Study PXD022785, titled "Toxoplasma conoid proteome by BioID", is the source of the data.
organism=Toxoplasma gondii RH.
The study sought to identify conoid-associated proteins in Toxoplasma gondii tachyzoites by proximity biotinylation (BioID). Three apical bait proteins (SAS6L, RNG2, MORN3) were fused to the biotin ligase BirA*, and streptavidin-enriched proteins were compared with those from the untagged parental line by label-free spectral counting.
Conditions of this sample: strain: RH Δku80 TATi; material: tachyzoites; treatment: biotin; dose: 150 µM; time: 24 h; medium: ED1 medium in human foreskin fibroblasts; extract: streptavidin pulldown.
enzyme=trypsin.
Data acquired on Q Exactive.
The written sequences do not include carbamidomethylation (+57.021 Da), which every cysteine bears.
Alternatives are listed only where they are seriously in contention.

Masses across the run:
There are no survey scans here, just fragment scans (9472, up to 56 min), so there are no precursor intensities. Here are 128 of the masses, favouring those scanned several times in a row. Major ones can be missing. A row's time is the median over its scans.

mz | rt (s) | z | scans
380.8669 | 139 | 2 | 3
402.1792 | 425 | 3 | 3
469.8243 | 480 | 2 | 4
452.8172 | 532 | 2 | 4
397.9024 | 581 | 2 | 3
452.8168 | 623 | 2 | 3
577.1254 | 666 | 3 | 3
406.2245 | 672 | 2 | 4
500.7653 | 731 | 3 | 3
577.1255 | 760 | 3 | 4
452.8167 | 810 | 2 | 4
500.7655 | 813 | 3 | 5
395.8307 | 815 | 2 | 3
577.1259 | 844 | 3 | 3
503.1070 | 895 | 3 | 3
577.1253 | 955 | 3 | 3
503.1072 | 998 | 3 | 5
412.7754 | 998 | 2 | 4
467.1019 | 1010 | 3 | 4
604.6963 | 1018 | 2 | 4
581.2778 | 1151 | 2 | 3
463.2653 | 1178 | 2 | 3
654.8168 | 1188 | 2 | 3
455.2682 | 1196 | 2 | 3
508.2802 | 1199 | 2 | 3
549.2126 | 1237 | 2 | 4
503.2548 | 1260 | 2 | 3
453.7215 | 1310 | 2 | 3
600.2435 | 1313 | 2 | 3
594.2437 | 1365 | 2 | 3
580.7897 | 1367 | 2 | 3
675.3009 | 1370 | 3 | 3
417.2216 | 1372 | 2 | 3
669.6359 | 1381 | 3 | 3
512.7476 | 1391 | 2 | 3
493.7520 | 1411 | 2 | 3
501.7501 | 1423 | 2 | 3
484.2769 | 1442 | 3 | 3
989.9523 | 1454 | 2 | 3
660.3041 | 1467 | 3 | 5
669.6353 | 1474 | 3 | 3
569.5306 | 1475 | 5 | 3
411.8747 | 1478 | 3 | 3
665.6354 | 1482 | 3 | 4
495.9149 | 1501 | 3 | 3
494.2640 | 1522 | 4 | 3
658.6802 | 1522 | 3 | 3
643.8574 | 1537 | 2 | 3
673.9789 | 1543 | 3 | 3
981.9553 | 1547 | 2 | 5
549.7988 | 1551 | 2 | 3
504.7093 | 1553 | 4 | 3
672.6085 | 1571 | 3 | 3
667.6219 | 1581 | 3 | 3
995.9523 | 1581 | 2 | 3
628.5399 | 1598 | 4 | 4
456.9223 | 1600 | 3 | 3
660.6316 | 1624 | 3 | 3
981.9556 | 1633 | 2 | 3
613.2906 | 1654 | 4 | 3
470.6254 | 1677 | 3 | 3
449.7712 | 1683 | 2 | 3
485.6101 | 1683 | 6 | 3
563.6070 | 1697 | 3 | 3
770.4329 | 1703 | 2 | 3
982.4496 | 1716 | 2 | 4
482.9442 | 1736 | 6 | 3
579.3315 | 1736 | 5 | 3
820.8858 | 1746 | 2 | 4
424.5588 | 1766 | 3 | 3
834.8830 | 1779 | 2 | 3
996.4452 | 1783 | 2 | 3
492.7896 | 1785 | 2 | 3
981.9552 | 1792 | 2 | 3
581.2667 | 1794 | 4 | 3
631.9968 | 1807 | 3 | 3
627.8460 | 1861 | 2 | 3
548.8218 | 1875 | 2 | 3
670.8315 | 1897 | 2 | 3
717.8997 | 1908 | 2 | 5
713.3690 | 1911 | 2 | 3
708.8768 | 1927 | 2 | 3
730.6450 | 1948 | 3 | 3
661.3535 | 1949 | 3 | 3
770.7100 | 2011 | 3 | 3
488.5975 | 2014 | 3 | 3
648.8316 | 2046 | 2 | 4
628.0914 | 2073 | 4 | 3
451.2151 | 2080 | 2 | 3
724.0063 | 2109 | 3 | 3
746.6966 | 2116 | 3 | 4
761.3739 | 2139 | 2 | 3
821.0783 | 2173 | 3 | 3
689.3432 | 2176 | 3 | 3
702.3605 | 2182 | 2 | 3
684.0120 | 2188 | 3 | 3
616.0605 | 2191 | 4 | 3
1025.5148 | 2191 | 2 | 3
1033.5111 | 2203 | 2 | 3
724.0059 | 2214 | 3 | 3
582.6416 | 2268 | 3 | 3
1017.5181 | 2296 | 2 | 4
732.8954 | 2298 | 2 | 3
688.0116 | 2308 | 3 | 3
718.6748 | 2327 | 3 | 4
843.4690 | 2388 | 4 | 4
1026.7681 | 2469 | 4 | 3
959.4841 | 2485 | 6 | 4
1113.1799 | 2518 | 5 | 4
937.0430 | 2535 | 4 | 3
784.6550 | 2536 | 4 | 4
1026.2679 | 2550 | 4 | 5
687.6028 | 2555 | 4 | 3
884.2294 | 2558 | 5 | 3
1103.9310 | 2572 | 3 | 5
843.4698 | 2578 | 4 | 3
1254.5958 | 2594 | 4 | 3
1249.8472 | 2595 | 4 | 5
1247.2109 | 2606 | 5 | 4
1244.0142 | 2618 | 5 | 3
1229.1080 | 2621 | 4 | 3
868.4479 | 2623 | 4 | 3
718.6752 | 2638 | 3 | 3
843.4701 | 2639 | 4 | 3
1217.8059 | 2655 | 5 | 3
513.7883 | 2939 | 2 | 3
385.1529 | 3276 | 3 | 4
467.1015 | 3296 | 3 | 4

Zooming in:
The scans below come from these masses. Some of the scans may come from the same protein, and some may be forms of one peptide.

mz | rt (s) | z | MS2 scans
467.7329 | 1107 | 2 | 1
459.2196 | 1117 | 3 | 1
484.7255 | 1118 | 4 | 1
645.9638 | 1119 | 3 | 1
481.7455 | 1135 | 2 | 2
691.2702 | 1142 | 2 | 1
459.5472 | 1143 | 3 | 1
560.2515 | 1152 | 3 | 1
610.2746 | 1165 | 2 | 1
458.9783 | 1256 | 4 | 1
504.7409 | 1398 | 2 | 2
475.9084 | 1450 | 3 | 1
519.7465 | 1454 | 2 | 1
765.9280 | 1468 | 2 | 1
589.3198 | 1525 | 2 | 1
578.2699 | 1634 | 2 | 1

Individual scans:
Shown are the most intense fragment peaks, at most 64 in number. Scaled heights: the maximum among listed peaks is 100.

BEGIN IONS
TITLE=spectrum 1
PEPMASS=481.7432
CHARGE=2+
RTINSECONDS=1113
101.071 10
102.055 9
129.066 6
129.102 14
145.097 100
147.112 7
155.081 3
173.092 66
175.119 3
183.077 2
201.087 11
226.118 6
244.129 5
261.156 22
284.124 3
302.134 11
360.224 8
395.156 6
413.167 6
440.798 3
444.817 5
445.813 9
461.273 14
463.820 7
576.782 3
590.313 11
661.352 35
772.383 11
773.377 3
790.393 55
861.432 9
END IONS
Explained peaks: E immonium at 102.06; y1-H2O at 129.10; a2 at 145.10; y1 at 147.11; b2-H2O at 155.08; b2 at 173.09; internal-AE-H2O at 183.08; internal-AE at 201.09; y2-NH3 at 244.13; y2 at 261.16; b3-H2O at 284.12; b3 at 302.13; y3 at 360.22; y4 at 461.27; y5 at 590.31; y6 at 661.35; y7-H2O at 772.38; y7-NH3 at 773.38; y7 at 790.39; y8 at 861.43
Best hit: TAEAETVNK
Match confidence: 0.99
Also possible: none found
Protein: protein-serine/threonine phosphatase (TGRH88_076460, A0A7J6K4D9)

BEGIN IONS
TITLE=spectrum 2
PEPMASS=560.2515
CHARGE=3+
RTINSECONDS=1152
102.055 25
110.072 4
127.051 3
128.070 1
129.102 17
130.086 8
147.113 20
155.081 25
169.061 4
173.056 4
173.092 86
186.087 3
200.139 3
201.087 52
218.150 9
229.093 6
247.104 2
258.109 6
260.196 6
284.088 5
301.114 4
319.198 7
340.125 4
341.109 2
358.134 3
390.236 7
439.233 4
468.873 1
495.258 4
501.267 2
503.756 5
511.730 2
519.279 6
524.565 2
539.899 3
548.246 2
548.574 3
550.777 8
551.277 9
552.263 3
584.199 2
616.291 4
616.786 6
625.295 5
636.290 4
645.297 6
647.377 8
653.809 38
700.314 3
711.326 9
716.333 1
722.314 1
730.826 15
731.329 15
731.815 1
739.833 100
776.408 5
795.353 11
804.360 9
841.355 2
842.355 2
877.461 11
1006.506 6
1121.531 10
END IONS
Explained peaks: E immonium at 102.06; y1-H2O at 129.10; y1-NH3 at 130.09; y1 at 147.11; internal-GD at 173.06; a2 at 173.09; internal-GQ at 186.09; y2-H2O at 200.14; b2 at 201.09; y2 at 218.15; b3 at 258.11; internal-DGQ at 301.11; y3 at 319.20; internal-GDGQ at 358.13; y4 at 390.24; y8 2+ at 439.23; y5-H2O at 501.27; y9 2+ at 503.76; y5 at 519.28; y10-H2O 2+ at 552.26; y11-H2O 2+ at 616.29; y11-NH3 2+ at 616.79; y11 2+ at 625.30; y12-NH3 2+ at 645.30; y6 at 647.38; y12 2+ at 653.81; y13 2+ at 711.33; y14-H2O 2+ at 730.83; y14-NH3 2+ at 731.33; y14 2+ at 739.83; y7 at 776.41; y15-H2O 2+ at 795.35; y15 2+ at 804.36; y8 at 877.46; y9 at 1006.51; y10 at 1121.53
Best hit: AEGDGQDETEKEATAK
Match confidence: 0.99
Also possible: none found
Protein: protein-serine/threonine phosphatase (TGRH88_076460, A0A7J6K4D9)

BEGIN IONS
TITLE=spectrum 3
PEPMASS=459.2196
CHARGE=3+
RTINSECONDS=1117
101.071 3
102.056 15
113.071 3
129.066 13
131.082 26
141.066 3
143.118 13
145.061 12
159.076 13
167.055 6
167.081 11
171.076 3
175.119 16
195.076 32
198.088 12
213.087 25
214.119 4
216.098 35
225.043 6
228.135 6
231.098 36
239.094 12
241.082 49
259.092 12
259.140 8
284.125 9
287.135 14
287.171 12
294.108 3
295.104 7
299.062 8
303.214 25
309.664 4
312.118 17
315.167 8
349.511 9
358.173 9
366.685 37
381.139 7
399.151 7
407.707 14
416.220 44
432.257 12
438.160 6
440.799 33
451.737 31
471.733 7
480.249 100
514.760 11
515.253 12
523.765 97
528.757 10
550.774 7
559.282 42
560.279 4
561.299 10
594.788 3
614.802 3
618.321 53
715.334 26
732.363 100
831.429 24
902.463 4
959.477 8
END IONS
Explained peaks: internal-GA-CO at 101.07; a1 at 102.06; internal-GA at 129.07; internal-AS-CO at 131.08; internal-AS-H2O at 141.07; internal-SG at 145.06; internal-AS at 159.08; y1 at 175.12; internal-ASG-H2O at 198.09; internal-VN at 214.12; internal-ASG at 216.10; internal-GAV at 228.14; a2 at 231.10; b2-H2O at 241.08; b2 at 259.09; internal-ASGA at 287.14; y2 at 303.21; y5 2+ at 309.66; b3-H2O at 312.12; internal-SGAV at 315.17; y10 3+ at 349.51; y6-NH3 2+ at 358.17; y6 2+ at 366.69; b4-H2O at 399.15; y7-NH3 2+ at 407.71; y7 2+ at 416.22; y3 at 432.26; y8 2+ at 451.74; y9-NH3 2+ at 471.73; y9 2+ at 480.25; y10-H2O 2+ at 514.76; y10-NH3 2+ at 515.25; y10 2+ at 523.77; y11-NH3 2+ at 550.77; y11 2+ at 559.28; y4 at 561.30; y12-H2O 2+ at 614.80; y5 at 618.32; y6-NH3 at 715.33; y6 at 732.36; y7 at 831.43; y8 at 902.46
Best hit: EEASGAVNGEEKR
Match confidence: 0.99
Also possible: none found
Protein: protein-serine/threonine phosphatase (TGRH88_076460, A0A7J6K4D9)

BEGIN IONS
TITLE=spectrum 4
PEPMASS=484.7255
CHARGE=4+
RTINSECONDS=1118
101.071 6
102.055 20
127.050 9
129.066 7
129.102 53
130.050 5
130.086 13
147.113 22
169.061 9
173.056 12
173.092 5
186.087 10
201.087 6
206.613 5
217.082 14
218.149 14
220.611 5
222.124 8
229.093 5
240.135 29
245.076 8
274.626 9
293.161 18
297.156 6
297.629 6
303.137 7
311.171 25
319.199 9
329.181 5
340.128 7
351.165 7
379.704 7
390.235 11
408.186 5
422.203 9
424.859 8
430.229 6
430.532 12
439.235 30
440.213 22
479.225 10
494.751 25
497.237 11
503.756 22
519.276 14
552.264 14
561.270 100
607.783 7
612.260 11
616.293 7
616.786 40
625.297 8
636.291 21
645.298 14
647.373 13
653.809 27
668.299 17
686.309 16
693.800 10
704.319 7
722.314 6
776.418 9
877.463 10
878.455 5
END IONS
Against scan 2, this peptide measures about 257.14 Da heavier. The peaks in common include scan 2's y5, y6, y7, y8, y8 2+, y9 2+, y11 2+ and y12 2+.
Explained peaks: Q immonium at 101.07; a1 at 102.06; y1-H2O at 129.10; y1-NH3 at 130.09; y1 at 147.11; internal-GD at 173.06; internal-AT at 173.09; internal-GQ at 186.09; internal-AE at 201.09; internal-DE-CO at 217.08; y2 at 218.15; b4-H2O 2+ at 220.61; b2-H2O at 240.14; internal-DE at 245.08; y8 3+ at 293.16; b3-H2O at 311.17; y3 at 319.20; b3 at 329.18; y7-H2O 2+ at 379.70; y4 at 390.24; b8 2+ at 408.19; y8-H2O 2+ at 430.23; y8 2+ at 439.24; b4-H2O at 440.21; y9-H2O 2+ at 494.75; b5-H2O at 497.24; y9 2+ at 503.76; y5 at 519.28; y10-H2O 2+ at 552.26; y10 2+ at 561.27; b6-H2O at 612.26; y11-H2O 2+ at 616.29; y11-NH3 2+ at 616.79; y11 2+ at 625.30; y12-NH3 2+ at 645.30; y6 at 647.37; y12 2+ at 653.81; y7 at 776.42; y8 at 877.46
Best hit: EKAEGDGQDETEKEATAK
Match confidence: 0.99
Also possible: none found
Protein: protein-serine/threonine phosphatase (TGRH88_076460, A0A7J6K4D9)

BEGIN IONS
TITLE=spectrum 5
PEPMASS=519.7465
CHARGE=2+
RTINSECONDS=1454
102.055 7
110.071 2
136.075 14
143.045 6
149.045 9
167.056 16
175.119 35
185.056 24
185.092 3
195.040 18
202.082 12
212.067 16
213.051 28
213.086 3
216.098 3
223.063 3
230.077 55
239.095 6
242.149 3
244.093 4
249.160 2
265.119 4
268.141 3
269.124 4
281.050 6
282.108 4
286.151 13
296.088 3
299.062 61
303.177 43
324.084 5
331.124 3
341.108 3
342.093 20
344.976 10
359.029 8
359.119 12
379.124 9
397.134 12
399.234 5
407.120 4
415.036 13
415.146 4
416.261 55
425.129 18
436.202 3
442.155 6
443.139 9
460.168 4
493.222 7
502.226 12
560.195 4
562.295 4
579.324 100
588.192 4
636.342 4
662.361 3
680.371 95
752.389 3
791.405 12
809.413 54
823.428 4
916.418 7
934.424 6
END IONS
Explained peaks: E immonium at 102.06; Y immonium at 136.08; y1 at 175.12; a2 at 202.08; b2-H2O at 212.07; b2-NH3 at 213.05; internal-NE-CO at 216.10; b2 at 230.08; internal-IQ at 242.15; internal-NE at 244.09; internal-TY at 265.12; y2-NH3 at 286.15; y2 at 303.18; a3 at 331.12; b3-H2O at 341.11; b3-NH3 at 342.09; b3 at 359.12; y3-NH3 at 399.23; y3 at 416.26; b4-H2O at 442.16; b4-NH3 at 443.14; b4 at 460.17; y4-NH3 at 562.30; y4 at 579.32; y5-H2O at 662.36; y5 at 680.37; y6-H2O at 791.41; y6 at 809.41
Best hit: DNETYIQR
Match confidence: 0.99
Also possible: none found
Protein: protein-serine/threonine phosphatase (TGRH88_076460, A0A7J6K4D9)

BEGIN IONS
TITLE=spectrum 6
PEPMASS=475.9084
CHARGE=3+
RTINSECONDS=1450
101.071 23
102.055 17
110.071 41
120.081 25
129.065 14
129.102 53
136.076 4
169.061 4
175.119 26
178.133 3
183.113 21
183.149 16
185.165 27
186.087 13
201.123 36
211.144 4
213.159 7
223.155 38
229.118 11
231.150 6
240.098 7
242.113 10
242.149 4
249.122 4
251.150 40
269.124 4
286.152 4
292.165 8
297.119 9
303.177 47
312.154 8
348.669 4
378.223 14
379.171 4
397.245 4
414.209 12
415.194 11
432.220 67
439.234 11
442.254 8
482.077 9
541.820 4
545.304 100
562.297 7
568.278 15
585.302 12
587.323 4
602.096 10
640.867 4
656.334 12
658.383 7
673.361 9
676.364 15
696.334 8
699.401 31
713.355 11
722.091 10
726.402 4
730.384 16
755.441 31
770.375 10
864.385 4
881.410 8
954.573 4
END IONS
Explained peaks: Q immonium at 101.07; E immonium at 102.06; F immonium at 120.08; Y immonium at 136.08; y1 at 175.12; y2-NH3 at 286.15; b2 at 292.17; y2 at 303.18; b5 2+ at 348.67; y3-H2O at 414.21; y3-NH3 at 415.19; y3 at 432.22; b3 at 439.23; y4 at 545.30; b4 at 568.28; y5-NH3 at 656.33; y5 at 673.36; b5 at 696.33; y6-NH3 at 713.36; y6 at 730.38; b7-NH3 at 864.39; b7 at 881.41
Best hit: KYFEQGQLEQR
Match confidence: 0.99
Also possible: none found
Protein: protein-serine/threonine phosphatase (TGRH88_076460, A0A7J6K4D9)

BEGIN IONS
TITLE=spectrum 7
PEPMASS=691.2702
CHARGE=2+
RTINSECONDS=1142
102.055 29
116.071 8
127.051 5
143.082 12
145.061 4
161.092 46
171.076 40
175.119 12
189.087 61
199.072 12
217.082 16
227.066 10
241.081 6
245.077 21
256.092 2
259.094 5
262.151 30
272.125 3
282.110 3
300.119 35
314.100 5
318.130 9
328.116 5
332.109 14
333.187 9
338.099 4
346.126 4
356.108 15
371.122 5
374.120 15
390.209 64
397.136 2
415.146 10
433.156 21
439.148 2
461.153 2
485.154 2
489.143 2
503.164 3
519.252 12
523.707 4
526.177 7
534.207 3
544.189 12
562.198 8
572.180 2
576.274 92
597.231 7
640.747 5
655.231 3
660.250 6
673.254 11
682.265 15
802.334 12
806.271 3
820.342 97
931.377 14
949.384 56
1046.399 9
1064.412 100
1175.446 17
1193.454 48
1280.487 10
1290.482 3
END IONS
Explained peaks: E immonium at 102.06; a2 at 161.09; b2-H2O at 171.08; y1 at 175.12; b2 at 189.09; internal-SE-H2O at 199.07; internal-SE at 217.08; internal-ED-H2O at 227.07; internal-EE-H2O at 241.08; internal-ED at 245.08; internal-EE at 259.09; y2 at 262.15; b3-H2O at 300.12; internal-SED-H2O at 314.10; b3 at 318.13; internal-SED at 332.11; y3 at 333.19; internal-EDE-H2O at 356.11; internal-EDE at 374.12; y4 at 390.21; b4-H2O at 415.15; b4 at 433.16; internal-SEDE at 461.15; internal-DEED at 489.14; internal-EDEE at 503.16; y5 at 519.25; y10-H2O 2+ at 523.71; a5 at 534.21; b5-H2O at 544.19; b5 at 562.20; y6 at 576.27; y11 2+ at 597.23; y12 2+ at 640.75; prec-H2O 2+ at 682.27; y8-H2O at 802.33; b7 at 806.27; y8 at 820.34; y9-H2O at 931.38; y9 at 949.38; y10-H2O at 1046.40; y10 at 1064.41; y11-H2O at 1175.45; y11 at 1193.45; y12 at 1280.49
Best hit: TSEDEEDGEGASR
Match confidence: 0.99
Also possible: none found
Protein: protein-serine/threonine phosphatase (TGRH88_076460, A0A7J6K4D9)

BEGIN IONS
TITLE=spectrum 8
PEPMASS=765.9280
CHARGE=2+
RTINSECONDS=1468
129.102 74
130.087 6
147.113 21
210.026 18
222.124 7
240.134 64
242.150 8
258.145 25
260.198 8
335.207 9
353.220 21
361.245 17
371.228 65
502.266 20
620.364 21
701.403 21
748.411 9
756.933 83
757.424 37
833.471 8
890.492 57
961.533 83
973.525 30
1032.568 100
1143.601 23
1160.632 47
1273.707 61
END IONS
Explained peaks: y1-H2O at 129.10; y1-NH3 at 130.09; y1 at 147.11; b2-H2O at 240.13; internal-LQ at 242.15; b2 at 258.15; y2 at 260.20; b3-H2O at 353.22; y3 at 361.25; b3 at 371.23; y6 at 620.36; y14 2+ at 701.40; prec-H2O 2+ at 756.93; prec-NH3 2+ at 757.42; y8 at 833.47; y9 at 890.49; y10 at 961.53; y11 at 1032.57; y12-NH3 at 1143.60; y12 at 1160.63; y13 at 1273.71
Best hit: EKLQAAGNVTSATLK
Match confidence: 0.99
Also possible: none found
Protein: protein-serine/threonine phosphatase (TGRH88_076460, A0A7J6K4D9)

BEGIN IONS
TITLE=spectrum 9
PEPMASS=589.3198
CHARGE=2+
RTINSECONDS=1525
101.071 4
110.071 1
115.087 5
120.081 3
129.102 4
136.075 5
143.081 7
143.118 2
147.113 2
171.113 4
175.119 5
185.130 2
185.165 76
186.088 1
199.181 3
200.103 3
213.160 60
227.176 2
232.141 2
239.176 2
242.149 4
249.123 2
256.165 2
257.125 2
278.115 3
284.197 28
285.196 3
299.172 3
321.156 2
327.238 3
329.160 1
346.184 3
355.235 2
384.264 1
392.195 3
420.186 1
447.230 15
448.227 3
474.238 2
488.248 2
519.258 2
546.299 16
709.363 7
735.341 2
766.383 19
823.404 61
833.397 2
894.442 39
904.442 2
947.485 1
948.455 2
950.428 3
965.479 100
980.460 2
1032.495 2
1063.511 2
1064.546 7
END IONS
Explained peaks: internal-AA-CO at 115.09; Y immonium at 136.08; internal-AA at 143.08; internal-VA-CO at 143.12; internal-VA at 171.11; y1 at 175.12; a2 at 185.17; internal-AGG at 186.09; internal-AAG at 200.10; b2 at 213.16; y2 at 232.14; internal-VAA at 242.15; internal-AAGG at 257.13; internal-GGY at 278.12; b3 at 284.20; internal-VAAG at 299.17; a4 at 327.24; y3-NH3 at 329.16; y3 at 346.18; b4 at 355.24; y4 at 447.23; y10-H2O 2+ at 474.24; y5 at 546.30; y6 at 709.36; y7 at 766.38; y8 at 823.40; y9 at 894.44; y10-NH3 at 948.46; y10 at 965.48; y11 at 1064.55
Best hit: IVAAGGYVTNGR
Match confidence: 0.99
Also possible: none found
Protein: protein-serine/threonine phosphatase (TGRH88_076460, A0A7J6K4D9)

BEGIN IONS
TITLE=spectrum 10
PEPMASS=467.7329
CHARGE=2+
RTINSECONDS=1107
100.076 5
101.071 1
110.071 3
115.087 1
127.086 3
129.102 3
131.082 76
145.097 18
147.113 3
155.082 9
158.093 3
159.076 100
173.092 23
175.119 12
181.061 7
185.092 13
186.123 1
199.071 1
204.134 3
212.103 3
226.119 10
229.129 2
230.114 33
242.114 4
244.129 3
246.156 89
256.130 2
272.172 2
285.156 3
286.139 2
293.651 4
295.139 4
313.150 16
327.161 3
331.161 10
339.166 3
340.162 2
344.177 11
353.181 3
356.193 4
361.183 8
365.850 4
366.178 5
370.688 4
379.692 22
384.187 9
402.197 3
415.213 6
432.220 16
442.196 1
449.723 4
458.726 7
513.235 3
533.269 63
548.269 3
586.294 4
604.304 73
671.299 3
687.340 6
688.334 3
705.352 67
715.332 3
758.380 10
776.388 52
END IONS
Explained peaks: a2 at 131.08; internal-AT-CO at 145.10; internal-AT-H2O at 155.08; y1-NH3 at 158.09; b2 at 159.08; internal-AT at 173.09; y1 at 175.12; b3-H2O at 212.10; internal-AAT-H2O at 226.12; y2-NH3 at 229.13; b3 at 230.11; internal-AAT at 244.13; y2 at 246.16; y6-H2O 2+ at 293.65; b4-H2O at 313.15; b4 at 331.16; y7-H2O 2+ at 344.18; y7 2+ at 353.18; y3 at 361.18; y8-H2O 2+ at 379.69; b5-H2O at 384.19; b5 at 402.20; y9-H2O 2+ at 415.21; y4 at 432.22; prec-H2O 2+ at 458.73; y5 at 533.27; y6-H2O at 586.29; y6 at 604.30; b8-H2O at 671.30; y7-H2O at 687.34; y7 at 705.35; y8-H2O at 758.38; y8 at 776.39
Best hit: SAATATADAR
Match confidence: 0.99
Also possible: none found
Protein: protein-serine/threonine phosphatase (TGRH88_076460, A0A7J6K4D9)

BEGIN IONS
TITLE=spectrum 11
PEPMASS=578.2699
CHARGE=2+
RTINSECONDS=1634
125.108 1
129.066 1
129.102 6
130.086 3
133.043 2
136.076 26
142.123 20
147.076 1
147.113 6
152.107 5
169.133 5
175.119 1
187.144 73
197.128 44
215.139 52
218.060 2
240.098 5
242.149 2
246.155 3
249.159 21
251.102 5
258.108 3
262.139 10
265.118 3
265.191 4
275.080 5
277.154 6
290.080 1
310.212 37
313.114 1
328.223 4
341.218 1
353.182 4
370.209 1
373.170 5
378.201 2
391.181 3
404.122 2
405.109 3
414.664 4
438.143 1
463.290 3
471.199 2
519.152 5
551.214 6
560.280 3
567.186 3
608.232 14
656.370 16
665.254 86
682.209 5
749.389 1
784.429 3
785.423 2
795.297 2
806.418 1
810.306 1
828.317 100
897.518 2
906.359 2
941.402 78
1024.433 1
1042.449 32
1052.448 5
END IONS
Explained peaks: y1-H2O at 129.10; y1-NH3 at 130.09; C(cam) immonium at 133.04; Y immonium at 136.08; y1 at 147.11; a2 at 187.14; b2-H2O at 197.13; b2 at 215.14; internal-GC at 218.06; internal-LY-CO at 249.16; y2 at 262.14; internal-GGC at 275.08; internal-LY at 277.15; internal-CE at 290.08; b3-H2O at 310.21; b3 at 328.22; y3-H2O at 373.17; internal-TLY at 378.20; y3 at 391.18; internal-GGCE at 404.12; internal-CED at 405.11; y7 2+ at 414.66; internal-YGGC at 438.14; y8 2+ at 471.20; y4 at 551.21; y5 at 608.23; y6 at 665.25; y7-H2O at 810.31; y7 at 828.32; y8 at 941.40; y9-H2O at 1024.43; y9 at 1042.45
Best hit: ITLYGGCEDK
Match confidence: 0.99
Also possible: none found
Protein: protein-serine/threonine phosphatase (TGRH88_076460, A0A7J6K4D9)

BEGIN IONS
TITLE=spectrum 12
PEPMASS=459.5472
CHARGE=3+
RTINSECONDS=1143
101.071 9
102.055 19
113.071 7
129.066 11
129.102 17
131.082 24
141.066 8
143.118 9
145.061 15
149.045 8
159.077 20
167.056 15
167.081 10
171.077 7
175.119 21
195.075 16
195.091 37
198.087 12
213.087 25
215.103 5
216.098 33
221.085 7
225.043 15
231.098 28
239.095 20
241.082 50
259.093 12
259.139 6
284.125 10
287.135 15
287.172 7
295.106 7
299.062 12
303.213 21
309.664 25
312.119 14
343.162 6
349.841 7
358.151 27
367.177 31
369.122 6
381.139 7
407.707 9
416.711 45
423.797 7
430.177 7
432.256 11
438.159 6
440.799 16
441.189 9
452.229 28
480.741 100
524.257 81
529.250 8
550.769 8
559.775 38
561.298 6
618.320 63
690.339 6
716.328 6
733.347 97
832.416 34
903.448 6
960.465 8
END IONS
Relative to scan 3, this peptide measures about 0.98 Da heavier. Recurring here: that scan's b2, y1, y2, y3, y4, y5 and y5 2+. Shifted by that mass, divided by the ion's charge: that scan's y6 to 733.35, y6 2+ to 367.18, y7 to 832.42, y7 2+ to 416.71, y8 to 903.45.
Explained peaks: internal-GA-CO at 101.07; a1 at 102.06; internal-GA at 129.07; internal-AS-CO at 131.08; internal-AS-H2O at 141.07; internal-SG at 145.06; internal-AS at 159.08; y1 at 175.12; internal-ASG-H2O at 198.09; internal-VN[Deamidated] at 215.10; internal-ASG at 216.10; a2 at 231.10; b2-H2O at 241.08; b2 at 259.09; internal-ASGA at 287.14; y2 at 303.21; y5 2+ at 309.66; b3-H2O at 312.12; internal-GAVN[Deamidated] at 343.16; y10 3+ at 349.84; y6 2+ at 367.18; y7-H2O 2+ at 407.71; y7 2+ at 416.71; y3 at 432.26; y8 2+ at 452.23; y9 2+ at 480.74; y10 2+ at 524.26; y11-H2O 2+ at 550.77; y11 2+ at 559.78; y4 at 561.30; y5 at 618.32; y6 at 733.35; y7 at 832.42; y8 at 903.45; y9 at 960.47
Best hit: EEASGAVN[Deamidated]GEEKR
Match confidence: 0.99
Also possible: none found
Protein: protein-serine/threonine phosphatase (TGRH88_076460, A0A7J6K4D9)

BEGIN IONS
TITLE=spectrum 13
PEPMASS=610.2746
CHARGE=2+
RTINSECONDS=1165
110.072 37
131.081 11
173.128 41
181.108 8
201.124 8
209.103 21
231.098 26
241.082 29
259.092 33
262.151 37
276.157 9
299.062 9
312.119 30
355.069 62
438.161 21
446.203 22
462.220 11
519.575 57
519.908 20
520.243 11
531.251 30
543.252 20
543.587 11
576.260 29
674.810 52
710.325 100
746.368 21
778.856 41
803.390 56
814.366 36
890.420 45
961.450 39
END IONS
Relative to scan 3, the neutral mass is about 156.10 Da lighter. Shared peaks include scan 3's b2. Shifted by that mass: scan 3's y3 to 276.16 (y2 here), y5 to 462.22 (y4 here), y6 to 576.26 (y5 here), y8 to 746.37 (y7 here).
Explained peaks: a2 at 231.10; b2-H2O at 241.08; b2 at 259.09; y2 at 276.16; b3-H2O at 312.12; y4 at 462.22; y5 at 576.26; y7 at 746.37; y8 at 803.39; y9 at 890.42; y10 at 961.45
Best hit: EEASGAVNGEEK
Match confidence: 0.99
Also possible: none found
Protein: protein-serine/threonine phosphatase (TGRH88_076460, A0A7J6K4D9)

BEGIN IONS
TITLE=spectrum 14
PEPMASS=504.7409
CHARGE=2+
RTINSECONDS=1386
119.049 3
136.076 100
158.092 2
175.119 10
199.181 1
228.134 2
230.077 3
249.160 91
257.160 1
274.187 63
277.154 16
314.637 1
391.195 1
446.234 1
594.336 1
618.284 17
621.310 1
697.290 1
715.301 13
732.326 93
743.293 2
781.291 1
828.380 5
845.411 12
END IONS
Explained peaks: Y immonium at 136.08; y1-NH3 at 158.09; y1 at 175.12; internal-LN at 228.13; internal-ND at 230.08; a2 at 249.16; y2-NH3 at 257.16; y2 at 274.19; b2 at 277.15; b3 at 391.20; y4 at 446.23; y6 at 618.28; y7-NH3 at 715.30; y7 at 732.33; y8-NH3 at 828.38; y8 at 845.41
Best hit: YLNDGGDVR
Match confidence: 0.99
Also possible: none found
Protein: protein-serine/threonine phosphatase (TGRH88_076460, A0A7J6K4D9)

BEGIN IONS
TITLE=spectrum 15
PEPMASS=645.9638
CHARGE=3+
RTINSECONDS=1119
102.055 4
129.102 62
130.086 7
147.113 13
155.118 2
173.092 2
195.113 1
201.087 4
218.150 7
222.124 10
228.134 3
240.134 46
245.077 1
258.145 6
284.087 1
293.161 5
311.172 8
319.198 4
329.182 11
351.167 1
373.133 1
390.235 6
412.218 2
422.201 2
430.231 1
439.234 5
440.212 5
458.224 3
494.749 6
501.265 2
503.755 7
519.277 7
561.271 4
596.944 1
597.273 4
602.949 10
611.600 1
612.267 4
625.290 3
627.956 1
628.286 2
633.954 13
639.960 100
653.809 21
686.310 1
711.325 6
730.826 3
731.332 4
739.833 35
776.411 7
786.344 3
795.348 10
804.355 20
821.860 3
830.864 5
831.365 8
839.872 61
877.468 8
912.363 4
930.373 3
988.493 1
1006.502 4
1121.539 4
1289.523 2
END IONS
Same neutral mass as scan 4, in a different charge state and at about the same time. Shared peaks include that scan's y4, y5, y7, y8, y8 2+, y9 2+, y10 2+ and y12 2+.
Explained peaks: a1 at 102.06; y1-H2O at 129.10; y1-NH3 at 130.09; y1 at 147.11; internal-AT at 173.09; internal-AE at 201.09; y2 at 218.15; b2-H2O at 240.13; internal-DE at 245.08; b2 at 258.15; b3-H2O at 311.17; y3 at 319.20; b3 at 329.18; internal-QDE at 373.13; y4 at 390.24; y8-H2O 2+ at 430.23; y8 2+ at 439.23; b4-H2O at 440.21; b4 at 458.22; y9-H2O 2+ at 494.75; y5-H2O at 501.27; y9 2+ at 503.76; y5 at 519.28; y10 2+ at 561.27; y17 3+ at 602.95; b6-H2O at 612.27; prec-H2O 3+ at 639.96; y12 2+ at 653.81; y13 2+ at 711.33; y14-H2O 2+ at 730.83; y14-H2O 2+ isotope at 731.33; y14 2+ at 739.83; y7 at 776.41; y15-H2O 2+ at 795.35; y15 2+ at 804.36; y16-H2O 2+ at 830.86; y16-NH3 2+ at 831.37; y16 2+ at 839.87; y8 at 877.47; b9-H2O at 912.36; b9 at 930.37; y9-H2O at 988.49; y9 at 1006.50; y10 at 1121.54; b12 at 1289.52
Best hit: EKAEGDGQDETEKEATAK
Match confidence: 0.99
Also possible: none found
Protein: protein-serine/threonine phosphatase (TGRH88_076460, A0A7J6K4D9)

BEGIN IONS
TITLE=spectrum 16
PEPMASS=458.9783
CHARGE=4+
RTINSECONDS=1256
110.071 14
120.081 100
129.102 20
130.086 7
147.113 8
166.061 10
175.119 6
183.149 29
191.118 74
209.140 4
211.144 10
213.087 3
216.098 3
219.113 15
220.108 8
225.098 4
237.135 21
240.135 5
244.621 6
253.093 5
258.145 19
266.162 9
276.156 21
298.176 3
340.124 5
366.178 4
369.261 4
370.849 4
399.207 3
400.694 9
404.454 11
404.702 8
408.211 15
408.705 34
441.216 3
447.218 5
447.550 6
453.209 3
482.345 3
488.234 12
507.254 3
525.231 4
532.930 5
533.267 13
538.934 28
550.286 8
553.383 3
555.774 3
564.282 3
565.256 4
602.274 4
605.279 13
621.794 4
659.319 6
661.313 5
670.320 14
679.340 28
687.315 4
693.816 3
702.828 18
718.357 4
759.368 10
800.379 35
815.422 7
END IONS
Explained peaks: H immonium at 110.07; F immonium at 120.08; y1-H2O at 129.10; y1-NH3 at 130.09; y1 at 147.11; internal-PL-CO at 183.15; a2 at 191.12; internal-PL at 211.14; internal-PD at 213.09; internal-TN at 216.10; b2 at 219.11; internal-SH at 225.10; y4 2+ at 244.62; internal-HD at 253.09; y2-H2O at 258.15; internal-HK at 266.16; y2 at 276.16; internal-PLS at 298.18; internal-SHD at 340.12; y7 2+ at 400.69; y14 4+ at 404.45; y14 4+ isotope at 404.70; y15 4+ at 441.22; internal-LSHD at 453.21; y4 at 488.23; internal-PTNPD at 525.23; y9 2+ at 533.27; y14 3+ at 538.93; y5 at 602.27; y11 2+ at 659.32; y12-H2O 2+ at 693.82; y12 2+ at 702.83; y13 2+ at 759.37; y7 at 800.38
Best hit: AFPLSHDHKPTNPDEK
Match confidence: 0.99
Also possible: none found
Protein: protein-serine/threonine phosphatase (TGRH88_076460, A0A7J6K4D9)

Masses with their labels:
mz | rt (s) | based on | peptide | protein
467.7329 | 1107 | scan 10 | SAATATADAR | protein-serine/threonine phosphatase (A0A7J6K4D9)
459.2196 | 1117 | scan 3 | EEASGAVNGEEKR | protein-serine/threonine phosphatase (A0A7J6K4D9)
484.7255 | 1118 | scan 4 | EKAEGDGQDETEKEATAK | protein-serine/threonine phosphatase (A0A7J6K4D9)
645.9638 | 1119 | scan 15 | EKAEGDGQDETEKEATAK | protein-serine/threonine phosphatase (A0A7J6K4D9)
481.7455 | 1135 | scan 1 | TAEAETVNK | protein-serine/threonine phosphatase (A0A7J6K4D9)
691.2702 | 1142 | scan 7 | TSEDEEDGEGASR | protein-serine/threonine phosphatase (A0A7J6K4D9)
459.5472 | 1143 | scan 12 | EEASGAVN[Deamidated]GEEKR | protein-serine/threonine phosphatase (A0A7J6K4D9)
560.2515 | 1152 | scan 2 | AEGDGQDETEKEATAK | protein-serine/threonine phosphatase (A0A7J6K4D9)
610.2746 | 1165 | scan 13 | EEASGAVNGEEK | protein-serine/threonine phosphatase (A0A7J6K4D9)
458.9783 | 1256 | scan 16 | AFPLSHDHKPTNPDEK | protein-serine/threonine phosphatase (A0A7J6K4D9)
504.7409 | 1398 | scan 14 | YLNDGGDVR | protein-serine/threonine phosphatase (A0A7J6K4D9)
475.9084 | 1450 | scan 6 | KYFEQGQLEQR | protein-serine/threonine phosphatase (A0A7J6K4D9)
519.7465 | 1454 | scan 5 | DNETYIQR | protein-serine/threonine phosphatase (A0A7J6K4D9)
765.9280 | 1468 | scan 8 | EKLQAAGNVTSATLK | protein-serine/threonine phosphatase (A0A7J6K4D9)
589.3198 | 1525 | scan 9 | IVAAGGYVTNGR | protein-serine/threonine phosphatase (A0A7J6K4D9)
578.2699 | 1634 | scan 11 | ITLYGGCEDK | protein-serine/threonine phosphatase (A0A7J6K4D9)

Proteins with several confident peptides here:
- Scans 1, 2, 3, 4, 5, 6, 7, 8, 9, 10, 11, 12, 13, 14, 15 and 16: 14 peptides of protein-serine/threonine phosphatase (TGRH88_076460, A0A7J6K4D9). These scans cover residues 175-202, 218-270, 362-377, 380-391, 460-474 and 513-532 of its 547 residues.